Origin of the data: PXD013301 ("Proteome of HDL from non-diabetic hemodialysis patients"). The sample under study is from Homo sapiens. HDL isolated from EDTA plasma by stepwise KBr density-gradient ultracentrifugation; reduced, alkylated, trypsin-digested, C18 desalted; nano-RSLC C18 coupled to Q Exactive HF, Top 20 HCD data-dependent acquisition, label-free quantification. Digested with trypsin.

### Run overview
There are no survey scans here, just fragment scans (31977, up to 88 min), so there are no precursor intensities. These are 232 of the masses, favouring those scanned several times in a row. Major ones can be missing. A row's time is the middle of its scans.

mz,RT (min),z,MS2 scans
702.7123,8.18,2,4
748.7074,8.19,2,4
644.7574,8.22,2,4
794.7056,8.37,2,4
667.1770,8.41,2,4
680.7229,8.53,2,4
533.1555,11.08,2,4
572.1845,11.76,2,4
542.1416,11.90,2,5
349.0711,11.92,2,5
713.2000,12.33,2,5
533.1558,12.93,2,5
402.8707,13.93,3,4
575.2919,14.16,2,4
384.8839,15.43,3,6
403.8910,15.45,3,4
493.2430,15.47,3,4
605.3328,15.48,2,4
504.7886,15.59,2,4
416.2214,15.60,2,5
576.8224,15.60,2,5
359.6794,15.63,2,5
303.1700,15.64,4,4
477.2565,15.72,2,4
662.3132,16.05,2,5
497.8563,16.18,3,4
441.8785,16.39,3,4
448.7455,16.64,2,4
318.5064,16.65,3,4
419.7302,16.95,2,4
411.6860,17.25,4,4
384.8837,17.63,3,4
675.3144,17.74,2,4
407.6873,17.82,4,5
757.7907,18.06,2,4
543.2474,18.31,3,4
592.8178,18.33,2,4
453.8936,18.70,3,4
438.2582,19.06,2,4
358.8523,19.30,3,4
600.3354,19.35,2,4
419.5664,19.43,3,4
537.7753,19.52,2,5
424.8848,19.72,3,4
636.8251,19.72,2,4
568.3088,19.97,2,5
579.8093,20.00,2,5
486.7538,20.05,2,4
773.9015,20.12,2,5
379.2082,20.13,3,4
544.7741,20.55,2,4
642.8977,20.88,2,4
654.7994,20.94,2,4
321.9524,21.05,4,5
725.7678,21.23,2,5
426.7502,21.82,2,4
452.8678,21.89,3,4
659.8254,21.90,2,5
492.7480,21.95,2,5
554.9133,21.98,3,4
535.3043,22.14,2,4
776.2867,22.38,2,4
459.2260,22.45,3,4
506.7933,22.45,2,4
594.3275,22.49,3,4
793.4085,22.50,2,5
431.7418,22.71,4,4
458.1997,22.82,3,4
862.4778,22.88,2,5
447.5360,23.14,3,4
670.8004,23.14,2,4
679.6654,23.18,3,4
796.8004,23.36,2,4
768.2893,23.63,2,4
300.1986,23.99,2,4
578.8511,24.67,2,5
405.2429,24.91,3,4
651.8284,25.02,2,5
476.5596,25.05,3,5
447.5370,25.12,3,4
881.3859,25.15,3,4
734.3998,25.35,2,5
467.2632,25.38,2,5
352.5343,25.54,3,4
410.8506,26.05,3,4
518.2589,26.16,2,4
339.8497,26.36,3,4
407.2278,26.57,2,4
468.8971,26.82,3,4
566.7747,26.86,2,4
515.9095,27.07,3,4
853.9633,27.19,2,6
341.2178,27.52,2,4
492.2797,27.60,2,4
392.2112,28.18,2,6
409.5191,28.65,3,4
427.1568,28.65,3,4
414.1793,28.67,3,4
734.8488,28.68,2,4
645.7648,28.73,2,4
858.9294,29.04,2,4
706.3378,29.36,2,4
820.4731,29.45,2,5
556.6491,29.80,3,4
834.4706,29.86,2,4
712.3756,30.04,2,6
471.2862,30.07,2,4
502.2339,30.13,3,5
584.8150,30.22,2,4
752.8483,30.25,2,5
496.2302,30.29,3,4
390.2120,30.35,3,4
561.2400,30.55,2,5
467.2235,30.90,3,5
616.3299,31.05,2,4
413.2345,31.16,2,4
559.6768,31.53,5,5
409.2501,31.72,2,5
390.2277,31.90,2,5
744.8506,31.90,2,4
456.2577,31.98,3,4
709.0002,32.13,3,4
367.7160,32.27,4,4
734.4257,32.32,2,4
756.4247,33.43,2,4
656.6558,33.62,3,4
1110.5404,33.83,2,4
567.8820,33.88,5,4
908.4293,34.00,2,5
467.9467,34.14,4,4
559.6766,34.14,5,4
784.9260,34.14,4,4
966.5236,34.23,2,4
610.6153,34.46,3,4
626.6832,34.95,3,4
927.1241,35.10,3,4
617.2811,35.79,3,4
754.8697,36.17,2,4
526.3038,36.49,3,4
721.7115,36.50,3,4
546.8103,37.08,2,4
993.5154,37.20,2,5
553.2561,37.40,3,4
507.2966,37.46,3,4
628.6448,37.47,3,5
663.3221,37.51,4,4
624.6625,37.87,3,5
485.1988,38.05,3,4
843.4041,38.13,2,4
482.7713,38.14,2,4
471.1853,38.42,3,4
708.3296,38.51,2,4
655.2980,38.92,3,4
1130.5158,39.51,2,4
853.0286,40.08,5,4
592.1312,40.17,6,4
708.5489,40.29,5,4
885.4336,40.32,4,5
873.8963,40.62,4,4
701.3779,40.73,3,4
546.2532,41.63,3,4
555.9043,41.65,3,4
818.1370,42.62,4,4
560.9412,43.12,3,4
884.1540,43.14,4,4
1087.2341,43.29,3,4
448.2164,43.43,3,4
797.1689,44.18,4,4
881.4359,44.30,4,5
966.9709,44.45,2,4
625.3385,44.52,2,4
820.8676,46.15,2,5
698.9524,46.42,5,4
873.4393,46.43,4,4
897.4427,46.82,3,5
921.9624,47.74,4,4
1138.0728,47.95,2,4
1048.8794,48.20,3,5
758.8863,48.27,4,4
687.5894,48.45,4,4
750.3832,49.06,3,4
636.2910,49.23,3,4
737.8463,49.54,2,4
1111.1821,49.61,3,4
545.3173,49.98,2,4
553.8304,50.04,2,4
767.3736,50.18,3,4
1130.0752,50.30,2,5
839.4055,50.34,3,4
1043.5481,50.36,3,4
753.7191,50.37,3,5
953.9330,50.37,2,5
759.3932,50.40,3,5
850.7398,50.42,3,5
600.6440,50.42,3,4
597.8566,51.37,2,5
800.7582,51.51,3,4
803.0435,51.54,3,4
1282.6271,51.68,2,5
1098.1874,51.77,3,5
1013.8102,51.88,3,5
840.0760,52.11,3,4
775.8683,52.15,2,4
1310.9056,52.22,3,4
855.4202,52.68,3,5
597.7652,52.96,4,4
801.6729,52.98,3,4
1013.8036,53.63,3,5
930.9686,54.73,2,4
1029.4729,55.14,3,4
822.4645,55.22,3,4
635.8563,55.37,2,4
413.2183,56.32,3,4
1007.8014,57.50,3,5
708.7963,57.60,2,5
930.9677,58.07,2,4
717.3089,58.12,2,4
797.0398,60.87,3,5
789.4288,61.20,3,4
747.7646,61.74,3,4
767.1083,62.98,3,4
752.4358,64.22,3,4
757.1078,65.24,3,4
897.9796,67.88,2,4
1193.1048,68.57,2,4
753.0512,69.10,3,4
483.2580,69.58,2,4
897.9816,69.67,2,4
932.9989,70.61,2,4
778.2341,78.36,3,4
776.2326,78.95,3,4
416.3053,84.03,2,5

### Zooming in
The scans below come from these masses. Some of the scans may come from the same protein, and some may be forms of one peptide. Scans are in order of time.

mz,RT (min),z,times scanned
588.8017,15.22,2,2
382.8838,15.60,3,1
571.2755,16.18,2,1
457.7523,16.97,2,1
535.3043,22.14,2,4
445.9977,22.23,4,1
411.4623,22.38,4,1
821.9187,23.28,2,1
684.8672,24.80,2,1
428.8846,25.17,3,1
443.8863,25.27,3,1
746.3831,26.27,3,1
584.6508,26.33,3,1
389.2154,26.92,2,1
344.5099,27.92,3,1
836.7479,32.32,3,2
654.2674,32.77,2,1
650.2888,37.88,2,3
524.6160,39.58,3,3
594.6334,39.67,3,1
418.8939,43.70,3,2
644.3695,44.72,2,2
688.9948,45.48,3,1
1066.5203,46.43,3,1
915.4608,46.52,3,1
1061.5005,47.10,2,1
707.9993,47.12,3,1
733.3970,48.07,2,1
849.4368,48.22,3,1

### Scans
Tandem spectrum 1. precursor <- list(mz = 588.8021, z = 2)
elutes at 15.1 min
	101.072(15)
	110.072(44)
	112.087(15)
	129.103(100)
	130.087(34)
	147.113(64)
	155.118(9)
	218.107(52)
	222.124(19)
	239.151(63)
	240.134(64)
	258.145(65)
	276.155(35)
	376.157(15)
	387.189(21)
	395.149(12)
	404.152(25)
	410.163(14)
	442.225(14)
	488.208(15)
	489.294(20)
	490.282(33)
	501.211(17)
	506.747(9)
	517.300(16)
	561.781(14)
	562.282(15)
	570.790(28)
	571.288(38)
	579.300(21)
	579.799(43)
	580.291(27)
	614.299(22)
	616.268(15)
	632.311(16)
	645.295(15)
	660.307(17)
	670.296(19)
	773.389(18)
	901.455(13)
Assignment: QKLHELQEK with an aluminium ion in place of three protons (+23.958 Da); the site is not settled - 90%
Labelled peaks:
a1: 101.072
imm. H: 110.072
y1-18: 129.103
y1-17: 130.087
y1: 147.113
b2-18: 239.151
b2-17: 240.134
y2-18: 258.145
y2: 276.155
y3-17: 387.189
internal E(+23.96)LQ: 395.149
internal LHE(+23.96): 404.152
b7-18^2: 442.225
b4-18: 489.294
b4-17: 490.282
b8-18^2: 506.747
y4: 517.300
precursor-18^2: 579.799
precursor-17^2: 580.291
a5: 632.311
b5: 660.307
y5: 670.296
b6: 773.389
b7: 901.455

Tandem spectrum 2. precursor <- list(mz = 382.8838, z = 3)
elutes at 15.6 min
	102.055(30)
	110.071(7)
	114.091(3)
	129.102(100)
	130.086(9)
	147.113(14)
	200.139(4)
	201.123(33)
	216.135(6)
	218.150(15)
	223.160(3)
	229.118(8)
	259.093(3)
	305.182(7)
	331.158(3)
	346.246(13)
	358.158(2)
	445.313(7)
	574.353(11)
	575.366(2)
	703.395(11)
Assignment: TLTQEEK(+57.02)IK - 70%; none of these - 30%
Labelled peaks:
imm. E: 102.055
y1-18: 129.102
y1-17: 130.086
y1: 147.113
y3^2: 223.160
y3: 445.313
y4: 574.353
y5: 703.395

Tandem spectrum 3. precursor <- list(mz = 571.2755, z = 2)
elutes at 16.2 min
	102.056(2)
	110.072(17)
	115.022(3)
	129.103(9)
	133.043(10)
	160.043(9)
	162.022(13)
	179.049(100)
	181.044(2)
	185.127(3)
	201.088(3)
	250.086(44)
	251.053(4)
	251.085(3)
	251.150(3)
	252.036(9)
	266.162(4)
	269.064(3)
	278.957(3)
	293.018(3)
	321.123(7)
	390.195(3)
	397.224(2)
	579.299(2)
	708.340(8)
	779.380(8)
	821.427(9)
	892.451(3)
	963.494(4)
Assignment: HKNQAEIAAC(+57.02) - 99%
Labelled peaks:
imm. E: 102.056
imm. H: 110.072
imm. C(cam): 133.043
y1: 179.049
internal IA: 185.127
internal AE: 201.088
y2: 250.086
b2: 266.162
y3: 321.123
b5: 579.299
b6: 708.340
b7: 821.427
b9: 963.494

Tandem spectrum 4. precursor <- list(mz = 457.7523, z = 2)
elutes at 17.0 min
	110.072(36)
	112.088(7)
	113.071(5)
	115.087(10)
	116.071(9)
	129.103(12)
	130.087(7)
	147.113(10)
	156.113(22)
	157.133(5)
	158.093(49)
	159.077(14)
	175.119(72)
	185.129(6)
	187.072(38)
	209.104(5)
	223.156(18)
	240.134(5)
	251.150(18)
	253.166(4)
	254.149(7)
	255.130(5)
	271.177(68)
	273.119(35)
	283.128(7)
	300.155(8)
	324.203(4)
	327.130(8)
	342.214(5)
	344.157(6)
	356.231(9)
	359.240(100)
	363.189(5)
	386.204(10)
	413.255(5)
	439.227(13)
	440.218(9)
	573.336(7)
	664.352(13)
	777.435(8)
Assignment: HLSTLSEK - 85%; none of these - 15%
Labelled peaks:
imm. H: 110.072
y1-18: 129.103
y1-17: 130.087
y1: 147.113
a2: 223.156
b2: 251.150
y3: 363.189
b4: 439.227
y6: 664.352
y7: 777.435

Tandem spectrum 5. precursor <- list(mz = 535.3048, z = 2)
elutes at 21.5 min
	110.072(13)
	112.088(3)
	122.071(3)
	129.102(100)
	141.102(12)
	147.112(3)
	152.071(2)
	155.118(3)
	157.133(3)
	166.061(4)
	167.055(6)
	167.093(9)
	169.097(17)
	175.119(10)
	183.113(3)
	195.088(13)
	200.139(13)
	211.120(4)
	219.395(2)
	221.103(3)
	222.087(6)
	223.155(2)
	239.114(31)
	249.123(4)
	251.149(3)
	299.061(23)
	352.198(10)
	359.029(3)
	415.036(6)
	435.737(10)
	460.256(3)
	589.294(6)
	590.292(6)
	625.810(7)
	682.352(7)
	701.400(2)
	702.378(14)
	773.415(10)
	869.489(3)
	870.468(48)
Assignment: AKPALED(+57.02)LR - 60%; AKPALE(+57.02)DLR - 15%; none of these - 25%
The site of the modification is ambiguous.
Labelled peaks (first sequence):
imm. R-17: 112.088
y1: 175.119
b2-17: 183.113
b2: 200.139
y7^2: 435.737
y3: 460.256
y4: 589.294
y5: 702.378
y6: 773.415
y7: 870.468

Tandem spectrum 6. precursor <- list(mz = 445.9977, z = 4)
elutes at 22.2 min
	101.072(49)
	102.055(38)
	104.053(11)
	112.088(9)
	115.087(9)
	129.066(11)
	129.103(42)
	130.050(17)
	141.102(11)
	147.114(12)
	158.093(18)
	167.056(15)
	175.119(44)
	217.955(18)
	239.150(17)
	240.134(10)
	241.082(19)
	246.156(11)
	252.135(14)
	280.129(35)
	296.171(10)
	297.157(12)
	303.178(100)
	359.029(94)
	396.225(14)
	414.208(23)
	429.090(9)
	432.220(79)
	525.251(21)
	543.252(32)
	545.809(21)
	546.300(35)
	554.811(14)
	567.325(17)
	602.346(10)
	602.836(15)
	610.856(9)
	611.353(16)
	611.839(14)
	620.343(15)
Assignment: QK(+57.02)VEPLRAELQEGAR - 40%; (+57.02)-QKVEPLRAELQEGAR - 30%; QKVE(+57.02)PLRAELQEGAR - 5%; none of these - 25%
The site of the modification is ambiguous.
Labelled peaks (first sequence):
a1: 101.072
imm. E: 102.055
imm. R-17: 112.088
internal GA: 129.066
y1-17: 158.093
y1: 175.119
y2: 246.156
b2-18: 296.171
b2-17: 297.157
y3: 303.178
b3-17: 396.225
y4-18: 414.208
y4: 432.220
y5-17: 543.252
b9-18^2: 545.809
b9-17^2: 546.300
b9^2: 554.811
internal PLRAE: 567.325
b10-18^2: 602.346
b10-17^2: 602.836
b10^2: 611.353
y11^2: 620.343

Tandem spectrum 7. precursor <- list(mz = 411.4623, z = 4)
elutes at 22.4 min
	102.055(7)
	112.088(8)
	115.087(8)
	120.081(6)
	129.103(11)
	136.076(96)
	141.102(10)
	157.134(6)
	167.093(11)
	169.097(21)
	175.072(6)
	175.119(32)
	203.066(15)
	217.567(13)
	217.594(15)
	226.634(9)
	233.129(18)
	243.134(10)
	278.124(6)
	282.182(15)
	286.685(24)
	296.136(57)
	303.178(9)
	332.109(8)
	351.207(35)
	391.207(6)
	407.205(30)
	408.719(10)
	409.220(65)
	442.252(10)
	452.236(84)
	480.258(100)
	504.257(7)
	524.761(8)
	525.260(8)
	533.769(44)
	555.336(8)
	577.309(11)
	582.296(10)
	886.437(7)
Assignment: (+57.02)-THLAPYSDELRQR - 50%; TH(+57.02)LAPYSDELRQR - 25%; none of these - 25%
The site of the modification is ambiguous.
Labelled peaks (first sequence):
imm. E: 102.055
imm. R-17: 112.088
imm. Y: 136.076
internal AP-28: 141.102
internal AP: 169.097
internal SD-28: 175.072
y1: 175.119
internal SD: 203.066
internal EL: 243.134
b2-18: 278.124
internal LAP: 282.182
y4^2: 286.685
b2: 296.136
y2: 303.178
internal SDE: 332.109
y5^2: 351.207
b3-18: 391.207
precursor-17^4: 407.205
y6^2: 408.719
b3: 409.220
y3-17: 442.252
y7^2: 452.236
b4: 480.258
y8-18^2: 524.761
y8-17^2: 525.260
y8^2: 533.769
y4-17: 555.336
b5: 577.309
y9^2: 582.296
y7-17: 886.437

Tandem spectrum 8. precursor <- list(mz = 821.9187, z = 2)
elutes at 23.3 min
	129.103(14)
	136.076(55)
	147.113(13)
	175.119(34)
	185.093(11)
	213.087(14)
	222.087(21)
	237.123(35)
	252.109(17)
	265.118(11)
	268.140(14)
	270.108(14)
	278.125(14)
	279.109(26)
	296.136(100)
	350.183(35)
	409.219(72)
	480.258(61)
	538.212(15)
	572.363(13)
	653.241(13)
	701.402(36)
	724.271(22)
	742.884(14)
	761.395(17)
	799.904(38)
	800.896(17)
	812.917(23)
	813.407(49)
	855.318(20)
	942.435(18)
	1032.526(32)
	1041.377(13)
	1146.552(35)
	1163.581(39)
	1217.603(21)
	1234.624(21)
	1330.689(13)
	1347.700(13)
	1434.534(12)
Assignment: (+57.02)-THLAPYSDELRQR - 70%; none of these - 30%
Labelled peaks:
imm. Y: 136.076
y1: 175.119
a2: 268.140
b2-18: 278.125
b2: 296.136
b3: 409.219
b4: 480.258
y4: 572.363
y5: 701.402
y12^2: 742.884
precursor-18^2: 812.917
precursor-17^2: 813.407
b8: 942.435
y9-17: 1146.552
y9: 1163.581
y10: 1234.624
y11: 1347.700

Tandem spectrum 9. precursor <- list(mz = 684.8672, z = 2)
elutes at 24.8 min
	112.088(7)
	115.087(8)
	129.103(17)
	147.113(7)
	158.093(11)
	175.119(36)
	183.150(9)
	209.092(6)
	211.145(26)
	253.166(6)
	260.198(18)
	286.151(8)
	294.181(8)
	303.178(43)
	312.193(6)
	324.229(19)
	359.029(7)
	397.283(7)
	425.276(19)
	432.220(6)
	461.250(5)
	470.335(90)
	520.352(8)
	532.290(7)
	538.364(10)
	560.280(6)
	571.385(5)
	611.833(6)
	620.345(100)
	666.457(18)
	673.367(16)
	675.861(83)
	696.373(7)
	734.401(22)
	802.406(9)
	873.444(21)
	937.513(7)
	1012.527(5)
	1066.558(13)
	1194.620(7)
Assignment: EPLRAELQEGAR - 99%
Labelled peaks:
imm. R-17: 112.088
y1-17: 158.093
y1: 175.119
internal PL-28: 183.150
b2-18: 209.092
internal PL: 211.145
y3-17: 286.151
y3: 303.178
a3: 312.193
y4: 432.220
y5: 560.280
y11-17^2: 611.833
y11^2: 620.345
y6: 673.367
precursor-18^2: 675.861
b6: 696.373
y7: 802.406
y8: 873.444
b8: 937.513
y9-17: 1012.527
b9: 1066.558
b11: 1194.620

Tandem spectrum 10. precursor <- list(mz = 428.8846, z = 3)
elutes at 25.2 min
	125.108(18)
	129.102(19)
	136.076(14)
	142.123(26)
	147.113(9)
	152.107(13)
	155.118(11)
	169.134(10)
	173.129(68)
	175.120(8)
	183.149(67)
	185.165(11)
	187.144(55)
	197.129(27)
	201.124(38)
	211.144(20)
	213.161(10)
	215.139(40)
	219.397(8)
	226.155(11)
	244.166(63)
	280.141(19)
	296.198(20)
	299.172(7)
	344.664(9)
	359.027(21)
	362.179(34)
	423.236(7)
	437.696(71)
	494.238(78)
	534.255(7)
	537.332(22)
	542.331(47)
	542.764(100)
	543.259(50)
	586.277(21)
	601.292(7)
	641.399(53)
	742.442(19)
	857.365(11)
Assignment: LSPLGEEMRD(-18.01)R - 75%; LSPLGEE(-18.01)MRDR - 5%; none of these - 20%
The site of the modification is ambiguous.
Labelled peaks (first sequence):
a2: 173.129
y1: 175.120
b2: 201.124
y4^2: 280.141
y5^2: 344.664
y9^3: 362.179
y7^2: 437.696
y8^2: 494.238
y9-17^2: 534.255
y9^2: 542.764
y10^2: 586.277
y7-17: 857.365

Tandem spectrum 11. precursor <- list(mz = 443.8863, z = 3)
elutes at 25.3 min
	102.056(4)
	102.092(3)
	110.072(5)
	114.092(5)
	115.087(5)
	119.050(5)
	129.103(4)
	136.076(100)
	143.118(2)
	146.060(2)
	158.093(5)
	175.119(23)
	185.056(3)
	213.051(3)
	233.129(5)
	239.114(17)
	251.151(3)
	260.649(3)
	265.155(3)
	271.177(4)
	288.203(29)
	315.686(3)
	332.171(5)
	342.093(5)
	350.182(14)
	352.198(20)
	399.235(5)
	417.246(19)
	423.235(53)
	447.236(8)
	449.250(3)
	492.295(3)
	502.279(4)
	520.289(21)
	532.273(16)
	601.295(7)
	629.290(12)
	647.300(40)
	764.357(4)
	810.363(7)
Assignment: THLAPYS(+27.99)DELR - 90%
Labelled peaks:
imm. E: 102.056
imm. H: 110.072
imm. Y: 136.076
y1-17: 158.093
y1: 175.119
b2: 239.114
internal HL: 251.151
b5^2: 260.649
y2-17: 271.177
y2: 288.203
b3: 352.198
y3-18: 399.235
y3: 417.246
b4: 423.235
a5: 492.295
b5-18: 502.279
b5: 520.289
y4: 532.273
y5-18: 629.290
y5: 647.300
y6: 810.363

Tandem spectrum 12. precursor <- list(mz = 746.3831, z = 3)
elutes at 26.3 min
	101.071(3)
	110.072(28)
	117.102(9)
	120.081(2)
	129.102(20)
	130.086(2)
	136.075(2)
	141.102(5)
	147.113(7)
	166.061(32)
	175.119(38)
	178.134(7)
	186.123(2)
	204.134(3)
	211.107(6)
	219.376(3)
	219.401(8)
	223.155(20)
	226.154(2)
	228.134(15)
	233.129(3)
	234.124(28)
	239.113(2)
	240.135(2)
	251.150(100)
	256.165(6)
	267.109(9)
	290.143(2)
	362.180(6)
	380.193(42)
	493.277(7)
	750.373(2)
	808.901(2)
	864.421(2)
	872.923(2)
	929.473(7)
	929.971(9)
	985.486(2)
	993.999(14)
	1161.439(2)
Assignment: LHELQEK(+57.02)LSPLGEEMRDR - 15%; LHELQEKLSPLGE(+57.02)EMRDR - 10%; LHELQEKLSPLGEE(+57.02)MRDR - 10%; none of these - 65%
The site of the modification is ambiguous.
Labelled peaks (first sequence):
imm. Q: 101.071
imm. H: 110.072
y1: 175.119
a2: 223.155
internal HE-28: 239.113
b2: 251.150
internal HE: 267.109
y2: 290.143
b3-18: 362.180
b3: 380.193
b4: 493.277
b6: 750.373
y13^2: 808.901
y14-17^2: 864.421
y14^2: 872.923
y15^2: 929.473
y15^2+i: 929.971
y16-17^2: 985.486
y16^2: 993.999

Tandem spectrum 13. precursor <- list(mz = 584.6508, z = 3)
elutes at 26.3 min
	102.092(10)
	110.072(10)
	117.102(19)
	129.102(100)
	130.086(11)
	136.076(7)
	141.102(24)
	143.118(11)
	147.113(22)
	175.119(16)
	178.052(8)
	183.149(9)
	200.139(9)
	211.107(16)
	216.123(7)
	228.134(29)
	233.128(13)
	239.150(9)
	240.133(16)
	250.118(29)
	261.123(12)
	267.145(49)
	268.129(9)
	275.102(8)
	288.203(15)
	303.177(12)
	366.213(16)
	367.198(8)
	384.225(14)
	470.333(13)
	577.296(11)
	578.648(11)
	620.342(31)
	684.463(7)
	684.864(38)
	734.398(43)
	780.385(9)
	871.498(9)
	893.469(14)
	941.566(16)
Assignment: (+27.99)-QKVEPLRAELQEGAR - 40%; none of these - 60%
Labelled peaks:
y1: 175.119
b2-18: 267.145
b2-17: 268.129
y3: 303.177
b3-18: 366.213
b3-17: 367.198
b3: 384.225
precursor-18^3: 578.648
y11^2: 620.342
y12^2: 684.864
y13^2: 734.398

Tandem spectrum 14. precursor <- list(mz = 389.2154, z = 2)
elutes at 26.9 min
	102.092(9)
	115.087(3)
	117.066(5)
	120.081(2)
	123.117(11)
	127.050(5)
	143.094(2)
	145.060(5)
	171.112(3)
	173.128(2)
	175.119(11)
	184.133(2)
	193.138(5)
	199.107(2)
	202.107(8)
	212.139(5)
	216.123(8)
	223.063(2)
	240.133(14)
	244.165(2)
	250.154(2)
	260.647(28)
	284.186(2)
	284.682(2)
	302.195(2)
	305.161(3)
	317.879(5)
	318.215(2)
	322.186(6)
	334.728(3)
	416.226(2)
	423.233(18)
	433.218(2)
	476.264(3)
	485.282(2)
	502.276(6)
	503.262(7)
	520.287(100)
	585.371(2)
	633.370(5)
Assignment: GSLPTFR - 99%
Labelled peaks:
a2: 117.066
imm. F: 120.081
b2-18: 127.050
b2: 145.060
internal PT-28: 171.112
y1: 175.119
internal PT: 199.107
b3-18: 240.133
y4^2: 260.647
y2-17: 305.161
y2: 322.186
y3: 423.233
y4-18: 502.276
y4-17: 503.262
y4: 520.287
y5: 633.370

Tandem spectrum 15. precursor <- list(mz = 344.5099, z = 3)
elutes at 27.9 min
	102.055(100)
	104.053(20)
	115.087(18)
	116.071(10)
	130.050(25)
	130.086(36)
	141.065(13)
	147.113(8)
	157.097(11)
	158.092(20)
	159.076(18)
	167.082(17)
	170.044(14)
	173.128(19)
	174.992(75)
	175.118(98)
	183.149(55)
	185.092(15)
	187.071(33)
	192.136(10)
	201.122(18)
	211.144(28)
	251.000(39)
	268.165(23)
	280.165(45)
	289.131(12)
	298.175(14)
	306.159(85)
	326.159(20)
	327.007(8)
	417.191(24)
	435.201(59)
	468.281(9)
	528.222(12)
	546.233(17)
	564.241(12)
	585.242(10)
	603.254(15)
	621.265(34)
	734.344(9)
Assignment: LSPLGEEMR - 99%
Labelled peaks:
imm. E: 102.055
imm. M: 104.053
internal SP-28: 157.097
y1-17: 158.092
internal GE-28: 159.076
internal SP-18: 167.082
a2: 173.128
y1: 175.118
internal PL-28: 183.149
internal SP: 185.092
internal GE: 187.071
b2: 201.122
internal PL: 211.144
internal PLG: 268.165
b3-18: 280.165
y2-17: 289.131
b3: 298.175
y2: 306.159
y3-18: 417.191
y3: 435.201
b5: 468.281
y4-18: 546.233
y4: 564.241
y5-18: 603.254
y5: 621.265
y6: 734.344

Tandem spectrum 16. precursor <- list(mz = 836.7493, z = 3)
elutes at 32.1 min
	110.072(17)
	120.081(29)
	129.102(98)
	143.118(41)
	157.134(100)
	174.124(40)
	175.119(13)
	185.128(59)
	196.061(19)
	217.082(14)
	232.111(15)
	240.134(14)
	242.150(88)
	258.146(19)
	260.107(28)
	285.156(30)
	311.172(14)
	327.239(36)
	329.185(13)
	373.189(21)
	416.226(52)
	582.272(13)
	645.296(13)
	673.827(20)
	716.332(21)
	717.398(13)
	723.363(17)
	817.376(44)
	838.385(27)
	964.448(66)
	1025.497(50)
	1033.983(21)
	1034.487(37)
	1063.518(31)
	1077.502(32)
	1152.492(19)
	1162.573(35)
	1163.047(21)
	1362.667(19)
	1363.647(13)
Assignment: ALGISPFH(+57.02)EHAEVVFTANDSGPR - 30%; ALGISPFHEH(+57.02)AEVVFTANDSGPR - 30%; ALGISPFHE(+57.02)HAEVVFTANDSGPR - 15%; none of these - 25%
The site of the modification is ambiguous.
Labelled peaks (first sequence):
imm. H: 110.072
imm. F: 120.081
a2: 157.134
y1: 175.119
b2: 185.128
internal GIS-18: 240.134
b3: 242.150
internal GIS: 258.146
y4: 416.226
y6: 645.296
b12^2: 673.827
y7: 716.332
b13^2: 723.363
y8: 817.376
y9: 964.448
y18^2: 1033.983
y18^2+i: 1034.487
y10: 1063.518
y19^2: 1077.502
y13: 1362.667

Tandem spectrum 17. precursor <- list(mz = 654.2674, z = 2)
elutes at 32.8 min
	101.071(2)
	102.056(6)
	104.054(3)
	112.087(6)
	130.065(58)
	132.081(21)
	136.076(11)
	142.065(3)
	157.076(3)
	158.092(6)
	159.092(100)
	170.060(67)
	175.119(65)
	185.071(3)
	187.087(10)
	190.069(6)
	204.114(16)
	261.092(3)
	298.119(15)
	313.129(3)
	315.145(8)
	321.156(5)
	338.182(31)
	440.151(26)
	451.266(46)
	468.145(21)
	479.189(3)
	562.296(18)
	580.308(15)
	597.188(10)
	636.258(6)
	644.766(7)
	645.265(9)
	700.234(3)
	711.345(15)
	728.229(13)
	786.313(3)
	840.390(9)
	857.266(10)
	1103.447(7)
Assignment: WQEEMELYR with an aluminium ion in place of three protons (+23.958 Da); the site is not settled - 90%
Labelled peaks:
imm. Q: 101.071
imm. E: 102.056
imm. M: 104.054
imm. R-17: 112.087
imm. Y: 136.076
y1-17: 158.092
imm. W: 159.092
y1: 175.119
internal EM: 261.092
b2-17: 298.119
b2: 315.145
y2-17: 321.156
y2: 338.182
a3: 440.151
y3: 451.266
b3: 468.145
y4-18: 562.296
y4: 580.308
b4: 597.188
precursor-18^2: 645.265
a5: 700.234
y5: 711.345
b5: 728.229
y6: 840.390
b6: 857.266
y8-18: 1103.447

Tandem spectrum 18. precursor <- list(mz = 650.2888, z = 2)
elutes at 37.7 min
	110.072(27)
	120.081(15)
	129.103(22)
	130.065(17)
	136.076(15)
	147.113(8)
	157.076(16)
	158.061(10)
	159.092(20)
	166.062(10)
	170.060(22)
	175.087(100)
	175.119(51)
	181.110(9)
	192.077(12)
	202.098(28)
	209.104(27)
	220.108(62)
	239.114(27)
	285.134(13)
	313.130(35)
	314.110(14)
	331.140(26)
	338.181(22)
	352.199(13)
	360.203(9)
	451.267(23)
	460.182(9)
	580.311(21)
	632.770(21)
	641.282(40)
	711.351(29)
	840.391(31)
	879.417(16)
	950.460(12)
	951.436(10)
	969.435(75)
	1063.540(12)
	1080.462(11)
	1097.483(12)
Relative to scan 17, this peptide measures about 7.96 Da lighter. The peaks in common include scan 17's y1, y2, y3, y4, y5 and y6. Shifted by that mass: scan 17's b3 to 460.182.
Assignment: W(+15.99)QEEMELYR - 75%; none of these - 25%
Labelled peaks:
imm. Y: 136.076
imm. W: 159.092
a1: 175.087
y1: 175.119
b2-18: 313.130
b2-17: 314.110
b2: 331.140
y2: 338.181
y3: 451.267
b3: 460.182
y4: 580.311
precursor-18^2: 641.282
y5: 711.351
y6: 840.391
y7: 969.435
y8-17: 1080.462

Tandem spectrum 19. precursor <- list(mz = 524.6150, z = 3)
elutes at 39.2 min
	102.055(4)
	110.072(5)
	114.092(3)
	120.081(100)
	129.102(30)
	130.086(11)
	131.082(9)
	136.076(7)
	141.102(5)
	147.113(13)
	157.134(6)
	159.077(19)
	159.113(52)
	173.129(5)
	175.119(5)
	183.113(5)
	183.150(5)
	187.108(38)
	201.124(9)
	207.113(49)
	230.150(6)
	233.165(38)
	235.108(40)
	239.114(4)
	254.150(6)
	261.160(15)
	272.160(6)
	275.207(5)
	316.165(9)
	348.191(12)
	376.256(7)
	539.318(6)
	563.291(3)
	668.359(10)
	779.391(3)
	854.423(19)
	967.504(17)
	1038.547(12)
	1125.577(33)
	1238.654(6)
Assignment: VSFLSALE(+57.02)EYTKK - 70%; none of these - 30%
Labelled peaks:
imm. E: 102.055
imm. F: 120.081
y1-18: 129.102
y1-17: 130.086
internal SA-28: 131.082
imm. Y: 136.076
y1: 147.113
internal SA: 159.077
a2: 159.113
internal LS-28: 173.129
internal LS-18: 183.113
b2: 187.108
internal LS: 201.124
internal SF-28: 207.113
internal TK: 230.150
internal SF: 235.108
internal LSA-18: 254.150
y4-18^2: 261.160
internal LSA: 272.160
y2: 275.207
b3-18: 316.165
internal SFL: 348.191
y3: 376.256
y4: 539.318
y9^2: 563.291
y5: 668.359
y6: 854.423
y7: 967.504
y8: 1038.547
y9: 1125.577
y10: 1238.654

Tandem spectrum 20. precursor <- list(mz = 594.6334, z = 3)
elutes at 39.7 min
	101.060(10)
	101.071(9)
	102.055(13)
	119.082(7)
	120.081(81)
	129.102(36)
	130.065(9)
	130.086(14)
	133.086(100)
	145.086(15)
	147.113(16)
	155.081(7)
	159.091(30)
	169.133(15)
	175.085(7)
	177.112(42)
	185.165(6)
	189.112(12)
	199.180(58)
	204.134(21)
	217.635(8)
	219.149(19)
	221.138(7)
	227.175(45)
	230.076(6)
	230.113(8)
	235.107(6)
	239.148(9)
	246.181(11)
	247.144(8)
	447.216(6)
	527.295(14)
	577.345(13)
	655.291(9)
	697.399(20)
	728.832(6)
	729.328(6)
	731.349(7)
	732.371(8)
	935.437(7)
Assignment: LLVFSTDAGFHFAGDGK - 99%
Labelled peaks:
imm. F: 120.081
y1-18: 129.102
y1-17: 130.086
y1: 147.113
a2: 199.180
y2: 204.134
b2: 227.175
internal GDG: 230.076
y5: 447.216
y13^2: 655.291
y14^2: 728.832
y14^2+i: 729.328
y7: 731.349
b14^2: 732.371
y9: 935.437

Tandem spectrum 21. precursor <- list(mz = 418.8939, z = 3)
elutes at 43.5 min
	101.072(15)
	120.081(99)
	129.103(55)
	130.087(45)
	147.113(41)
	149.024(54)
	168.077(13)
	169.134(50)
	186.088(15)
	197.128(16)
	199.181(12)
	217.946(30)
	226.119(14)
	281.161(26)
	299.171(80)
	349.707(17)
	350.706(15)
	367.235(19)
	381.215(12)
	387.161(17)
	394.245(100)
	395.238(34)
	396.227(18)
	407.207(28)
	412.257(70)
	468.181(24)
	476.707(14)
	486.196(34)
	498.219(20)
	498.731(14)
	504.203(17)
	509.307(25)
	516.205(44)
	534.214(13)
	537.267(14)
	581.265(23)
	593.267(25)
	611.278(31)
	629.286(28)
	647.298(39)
Assignment: QGLLPVLESFK plus an aluminium ion in place of three protons (+23.958 Da), site not determined - 90%
Labelled peaks:
a1: 101.072
imm. F: 120.081
y1-18: 129.103
y1-17: 130.087
y1: 147.113
b2-18: 168.077
internal PV-28: 169.134
b2: 186.088
internal PV: 197.128
b3-18: 281.161
b3: 299.171
y3: 381.215
b4-18: 394.245
b4: 412.257
b5: 509.307
y4-18: 516.205
y4: 534.214
y5-18: 629.286
y5: 647.298

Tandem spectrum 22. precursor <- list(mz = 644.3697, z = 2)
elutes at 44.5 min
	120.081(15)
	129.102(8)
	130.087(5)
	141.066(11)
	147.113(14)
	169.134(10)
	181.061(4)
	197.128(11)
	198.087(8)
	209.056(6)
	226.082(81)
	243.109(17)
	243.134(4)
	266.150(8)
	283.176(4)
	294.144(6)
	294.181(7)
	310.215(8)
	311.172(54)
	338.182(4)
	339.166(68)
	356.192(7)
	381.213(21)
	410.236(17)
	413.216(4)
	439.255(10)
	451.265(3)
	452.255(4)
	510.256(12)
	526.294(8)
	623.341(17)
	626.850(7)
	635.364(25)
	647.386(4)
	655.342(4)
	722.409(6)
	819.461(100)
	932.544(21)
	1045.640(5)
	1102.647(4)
Assignment: (+57.02)-QGLLPVLESFK - 40%; none of these - 60%
Labelled peaks:
imm. F: 120.081
y1-18: 129.102
y1-17: 130.087
y1: 147.113
internal PV-28: 169.134
internal PV: 197.128
b2-17: 226.082
b2: 243.109
internal LE: 243.134
y2: 294.181
internal LPV: 310.215
b3-18: 338.182
b3-17: 339.166
b3: 356.192
y3: 381.213
y7^2: 410.236
internal PVLE: 439.255
b4-18: 451.265
b4-17: 452.255
y4: 510.256
y5: 623.341
precursor-18^2: 635.364
b6-18: 647.386
y6: 722.409
y7: 819.461
y8: 932.544
y10: 1102.647

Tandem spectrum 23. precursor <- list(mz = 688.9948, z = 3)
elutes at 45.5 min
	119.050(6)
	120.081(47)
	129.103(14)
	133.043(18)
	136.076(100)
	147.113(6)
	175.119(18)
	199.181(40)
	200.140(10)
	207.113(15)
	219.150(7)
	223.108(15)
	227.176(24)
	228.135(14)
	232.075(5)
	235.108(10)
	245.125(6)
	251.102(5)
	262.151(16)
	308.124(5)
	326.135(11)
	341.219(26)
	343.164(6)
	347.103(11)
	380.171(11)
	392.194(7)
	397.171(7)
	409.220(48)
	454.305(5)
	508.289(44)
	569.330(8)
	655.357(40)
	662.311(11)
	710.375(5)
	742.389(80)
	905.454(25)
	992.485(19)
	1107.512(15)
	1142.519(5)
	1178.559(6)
Assignment: LLNLDGTC(+57.02)ADSYSFVFSR - 99%
Labelled peaks:
imm. F: 120.081
imm. C(cam): 133.043
imm. Y: 136.076
y1: 175.119
a2: 199.181
internal LN-28: 200.140
internal SF-28: 207.113
internal SY-28: 223.108
b2: 227.176
internal LN: 228.135
internal C(+57.02)A: 232.075
internal SF: 235.108
y2-17: 245.125
internal SY: 251.102
y2: 262.151
b3: 341.219
internal NLD: 343.164
internal C(+57.02)AD: 347.103
y3-17: 392.194
y3: 409.220
b4: 454.305
y4: 508.289
b5: 569.330
y5: 655.357
b7-17: 710.375
y6: 742.389
y7: 905.454
y8: 992.485
y9: 1107.512
b11-18: 1142.519
y10: 1178.559

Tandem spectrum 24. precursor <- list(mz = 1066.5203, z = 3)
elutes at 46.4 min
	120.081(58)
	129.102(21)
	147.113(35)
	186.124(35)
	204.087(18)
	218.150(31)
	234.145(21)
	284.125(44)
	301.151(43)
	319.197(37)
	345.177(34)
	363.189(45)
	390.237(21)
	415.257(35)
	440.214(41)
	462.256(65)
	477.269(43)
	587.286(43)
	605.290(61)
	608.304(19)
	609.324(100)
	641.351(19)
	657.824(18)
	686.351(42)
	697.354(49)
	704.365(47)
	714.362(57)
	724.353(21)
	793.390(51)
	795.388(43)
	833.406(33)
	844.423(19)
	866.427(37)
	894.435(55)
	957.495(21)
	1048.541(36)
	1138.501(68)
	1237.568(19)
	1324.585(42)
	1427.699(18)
Assignment: (+57.02)-KDPEGLFLQDNIVAEFSVDETGQMSATAK - 75%; K(+57.02)DPEGLFLQDNIVAEFSVDETGQMSATAK - 10%; none of these - 15%
The site of the modification is ambiguous.
Labelled peaks (first sequence):
imm. F: 120.081
y1-18: 129.102
y1: 147.113
b1: 186.124
y2: 218.150
b2-17: 284.125
b2: 301.151
y3: 319.197
y4: 390.237
y5: 477.269
y6: 608.304
b11^2: 657.824
b6: 697.354
b12^2: 714.362
y8: 793.390
b7: 844.423
y9: 894.435
b8: 957.495
y11: 1138.501
y12: 1237.568
y13: 1324.585
b12: 1427.699

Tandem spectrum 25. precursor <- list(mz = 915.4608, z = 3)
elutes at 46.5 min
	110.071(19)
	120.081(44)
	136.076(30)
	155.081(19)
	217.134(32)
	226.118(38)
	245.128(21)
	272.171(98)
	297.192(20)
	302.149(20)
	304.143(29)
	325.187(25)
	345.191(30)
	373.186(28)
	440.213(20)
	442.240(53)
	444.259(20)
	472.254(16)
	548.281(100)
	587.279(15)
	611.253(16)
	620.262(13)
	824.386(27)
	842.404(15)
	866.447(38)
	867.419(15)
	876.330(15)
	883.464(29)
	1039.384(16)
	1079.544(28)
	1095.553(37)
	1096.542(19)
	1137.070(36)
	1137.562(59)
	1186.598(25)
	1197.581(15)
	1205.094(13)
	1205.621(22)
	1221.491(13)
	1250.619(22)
Assignment: FPGAVDGATYILVMVDPDAPSRAEPR - 90%
Labelled peaks:
imm. F: 120.081
imm. Y: 136.076
internal PG: 155.081
a2: 217.134
internal PGA: 226.118
b2: 245.128
y2: 272.171
b3: 302.149
internal PGAV: 325.187
a4: 345.191
b4: 373.186
internal PGAVD: 440.213
y8^2: 442.240
a5: 444.259
b5: 472.254
y10^2: 548.281
b6: 587.279
y8-17: 866.447
y20^2: 1079.544
y10: 1095.553
b22^2: 1137.070
b22^2+i: 1137.562
y22^2: 1186.598
b12: 1205.621
y24^2: 1250.619

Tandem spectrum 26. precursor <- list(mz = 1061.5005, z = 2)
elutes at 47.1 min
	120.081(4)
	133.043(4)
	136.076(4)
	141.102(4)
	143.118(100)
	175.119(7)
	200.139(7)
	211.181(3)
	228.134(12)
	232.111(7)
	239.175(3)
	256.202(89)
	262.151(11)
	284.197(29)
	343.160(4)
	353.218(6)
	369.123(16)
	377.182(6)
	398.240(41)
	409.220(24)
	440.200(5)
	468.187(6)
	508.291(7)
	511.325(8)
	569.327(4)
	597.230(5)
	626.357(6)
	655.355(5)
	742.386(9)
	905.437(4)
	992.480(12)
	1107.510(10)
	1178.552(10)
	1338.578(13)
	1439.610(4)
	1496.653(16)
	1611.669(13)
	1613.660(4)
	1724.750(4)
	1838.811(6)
Against scan 23, this peptide measures about 57.02 Da heavier. The peaks in common include that scan's y3, y4, y5, y6, y7, y8, y9 and y10. Moved by the same mass: that scan's b2 to 284.197, b3 to 398.240, b4 to 511.325, b5 to 626.357.
Assignment: (+57.02)-LLNLDGTC(+57.02)ADSYSFVFSR - 70%; none of these - 30%
Labelled peaks:
imm. F: 120.081
imm. C(cam): 133.043
imm. Y: 136.076
a1: 143.118
y1: 175.119
internal LN-28: 200.139
internal LN: 228.134
a2: 256.202
y2: 262.151
b2: 284.197
internal NLD: 343.160
b3: 398.240
y3: 409.220
y4: 508.291
b4: 511.325
b5: 626.357
y5: 655.355
y6: 742.386
y7: 905.437
y8: 992.480
y9: 1107.510
y10: 1178.552
y11: 1338.578
y12: 1439.610
y13: 1496.653
y14: 1611.669
y15: 1724.750
y16: 1838.811

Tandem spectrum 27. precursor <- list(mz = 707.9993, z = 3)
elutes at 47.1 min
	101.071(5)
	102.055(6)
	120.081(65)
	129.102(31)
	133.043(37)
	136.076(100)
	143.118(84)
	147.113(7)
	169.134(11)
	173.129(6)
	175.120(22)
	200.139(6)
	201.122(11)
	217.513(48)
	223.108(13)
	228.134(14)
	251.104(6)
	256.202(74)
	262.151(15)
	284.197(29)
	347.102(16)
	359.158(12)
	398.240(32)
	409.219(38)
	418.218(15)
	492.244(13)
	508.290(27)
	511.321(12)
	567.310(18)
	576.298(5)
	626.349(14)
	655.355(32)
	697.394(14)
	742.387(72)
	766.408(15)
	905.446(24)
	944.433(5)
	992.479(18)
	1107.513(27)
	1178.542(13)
Compared with scan 23, the neutral mass is about 57.01 Da heavier. The peaks in common include scan 23's y3, y4, y5, y6, y7, y8, y9 and y10. Moved by the same mass: scan 23's b2 to 284.197, b3 to 398.240, b4 to 511.321, b5 to 626.349.
Assignment: (+57.02)-LLNLDGTC(+57.02)ADSYSFVFSR - 70%; none of these - 30%
Labelled peaks:
imm. F: 120.081
imm. C(cam): 133.043
imm. Y: 136.076
a1: 143.118
y1: 175.120
internal LN-28: 200.139
internal SY-28: 223.108
internal LN: 228.134
internal SY: 251.104
a2: 256.202
y2: 262.151
b2: 284.197
internal C(+57.02)AD: 347.102
b3: 398.240
y3: 409.219
y4: 508.290
b4: 511.321
b5: 626.349
y5: 655.355
y6: 742.387
b7-18: 766.408
y7: 905.446
b8: 944.433
y8: 992.479
y9: 1107.513
y10: 1178.542

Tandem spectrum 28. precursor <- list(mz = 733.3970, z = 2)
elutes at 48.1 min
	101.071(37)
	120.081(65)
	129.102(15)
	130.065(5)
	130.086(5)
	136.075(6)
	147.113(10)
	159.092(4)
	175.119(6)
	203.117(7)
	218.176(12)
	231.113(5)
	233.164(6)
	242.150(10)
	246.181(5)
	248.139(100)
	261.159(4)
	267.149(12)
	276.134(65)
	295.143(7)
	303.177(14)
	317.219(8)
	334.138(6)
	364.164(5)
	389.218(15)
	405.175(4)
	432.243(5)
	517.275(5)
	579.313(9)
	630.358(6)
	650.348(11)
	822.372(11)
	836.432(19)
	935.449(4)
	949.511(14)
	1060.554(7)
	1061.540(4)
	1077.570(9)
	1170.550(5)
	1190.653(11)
Assignment: KM(+15.99)ISTWTAVWVK - 90%
Labelled peaks:
y1-18: 129.102
y1-17: 130.086
y1: 147.113
imm. W: 159.092
y2: 246.181
a2: 248.139
b2: 276.134
b3: 389.218
b8: 935.449
y9-17: 1060.554
y9: 1077.570
y10: 1190.653

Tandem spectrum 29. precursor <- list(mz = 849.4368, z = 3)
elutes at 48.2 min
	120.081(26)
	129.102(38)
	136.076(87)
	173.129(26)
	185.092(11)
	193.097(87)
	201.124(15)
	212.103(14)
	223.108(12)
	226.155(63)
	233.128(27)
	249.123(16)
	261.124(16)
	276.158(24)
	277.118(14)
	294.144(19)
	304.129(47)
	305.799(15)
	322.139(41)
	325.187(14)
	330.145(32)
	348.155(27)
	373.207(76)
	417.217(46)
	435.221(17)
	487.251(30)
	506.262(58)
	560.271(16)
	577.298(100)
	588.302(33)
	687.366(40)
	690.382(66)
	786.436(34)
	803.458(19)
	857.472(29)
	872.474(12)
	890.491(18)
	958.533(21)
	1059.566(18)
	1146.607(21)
Assignment: (+57.02)-YTIAALLSPYSYSTTAVVTNPKE - 75%; none of these - 25%
Labelled peaks:
imm. Y: 136.076
internal LS-28: 173.129
internal SP: 185.092
a1: 193.097
internal LS: 201.124
internal NP: 212.103
internal PK: 226.155
internal PY-28: 233.128
internal PY: 261.124
y2: 276.158
a2: 294.144
b2-18: 304.129
b2: 322.139
internal SPY-18: 330.145
internal SPY: 348.155
y3: 373.207
b3-18: 417.217
b3: 435.221
y4: 487.251
b4: 506.262
b5: 577.298
y5: 588.302
y6: 687.366
b6: 690.382
y7: 786.436
b7: 803.458
y8: 857.472
b8: 890.491
y9: 958.533
y10: 1059.566
y11: 1146.607

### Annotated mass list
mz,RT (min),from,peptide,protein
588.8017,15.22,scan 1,QKLHELQEK + an aluminium ion in place of three protons (+23.958 Da) (site open),APOA1
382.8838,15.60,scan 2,TLTQEEK(+57.02)IK (uncertain),"TRMT11, if the peptide is right"
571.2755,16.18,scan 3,HKNQAEIAAC(+57.02),PEBP4
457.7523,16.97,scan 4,HLSTLSEK,APOA1
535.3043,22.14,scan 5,AKPALED(+57.02)LR (uncertain),"APOA1, if the peptide is right"
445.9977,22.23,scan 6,QK(+57.02)VEPLRAELQEGAR (only a guess),"APOA1, if the peptide is right"
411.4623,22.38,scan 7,(+57.02)-THLAPYSDELRQR (uncertain),"APOA1, if the peptide is right"
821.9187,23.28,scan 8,(+57.02)-THLAPYSDELRQR (uncertain),"APOA1, if the peptide is right"
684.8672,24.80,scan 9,EPLRAELQEGAR,APOA1
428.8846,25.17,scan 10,LSPLGEEMRD(-18.01)R (site uncertain),APOA1
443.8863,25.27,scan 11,THLAPYS(+27.99)DELR,APOA1
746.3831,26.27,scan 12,LHELQEK(+57.02)LSPLGEEMRDR (only a guess),"APOA1, if the peptide is right"
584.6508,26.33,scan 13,(+27.99)-QKVEPLRAELQEGAR (only a guess),"APOA1, if the peptide is right"
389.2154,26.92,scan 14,GSLPTFR,GP1BA
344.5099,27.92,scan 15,LSPLGEEMR,APOA1
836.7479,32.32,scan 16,ALGISPFH(+57.02)EHAEVVFTANDSGPR (only a guess),"TTR, if the peptide is right"
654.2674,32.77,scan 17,"WQEEMELYR plus an aluminium ion in place of three protons (+23.958 Da), site not determined",APOA1
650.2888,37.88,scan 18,W(+15.99)QEEMELYR (uncertain),"APOA1, if the peptide is right"
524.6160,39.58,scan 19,VSFLSALE(+57.02)EYTKK (uncertain),"APOA1, if the peptide is right"
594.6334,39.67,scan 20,LLVFSTDAGFHFAGDGK,ITGB1
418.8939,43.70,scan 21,QGLLPVLESFK + an aluminium ion in place of three protons (+23.958 Da) (site open),APOA1
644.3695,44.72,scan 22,(+57.02)-QGLLPVLESFK (only a guess),"APOA1, if the peptide is right"
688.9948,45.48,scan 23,LLNLDGTC(+57.02)ADSYSFVFSR,RBP4
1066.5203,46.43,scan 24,(+57.02)-KDPEGLFLQDNIVAEFSVDETGQMSATAK (site uncertain),RBP4
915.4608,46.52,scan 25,FPGAVDGATYILVMVDPDAPSRAEPR,PEBP4
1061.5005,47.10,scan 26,(+57.02)-LLNLDGTC(+57.02)ADSYSFVFSR (uncertain),"RBP4, if the peptide is right"
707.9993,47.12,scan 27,(+57.02)-LLNLDGTC(+57.02)ADSYSFVFSR (uncertain),"RBP4, if the peptide is right"
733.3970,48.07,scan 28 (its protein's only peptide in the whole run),KM(+15.99)ISTWTAVWVK,SERINC2 (rests on one peptide)
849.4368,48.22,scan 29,(+57.02)-YTIAALLSPYSYSTTAVVTNPKE (uncertain),"TTR, if the peptide is right"

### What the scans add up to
- Scans 1, 4, 9, 10, 11, 15, 17 and 21: 8 peptides of Apolipoprotein A-I (APOA1, P02647). These scans cover residues 132-140, 144-175, 185-195, 223-230 and 240-250 of its 267 residues. Scans 5, 6, 7, 8, 12, 13, 18, 19 and 22 may belong here too.
- Scans 3 and 25: 2 peptides of Phosphatidylethanolamine-binding protein 4 (PEBP4, Q96S96). These scans cover residues 81-106 and 218-227 of its 227 residues.
- Scans 23 and 24: 2 peptides of Retinol-binding protein 4 (RBP4, P02753). These scans cover residues 48-76 and 140-157 of its 201 residues. Scans 26 and 27 may belong here too.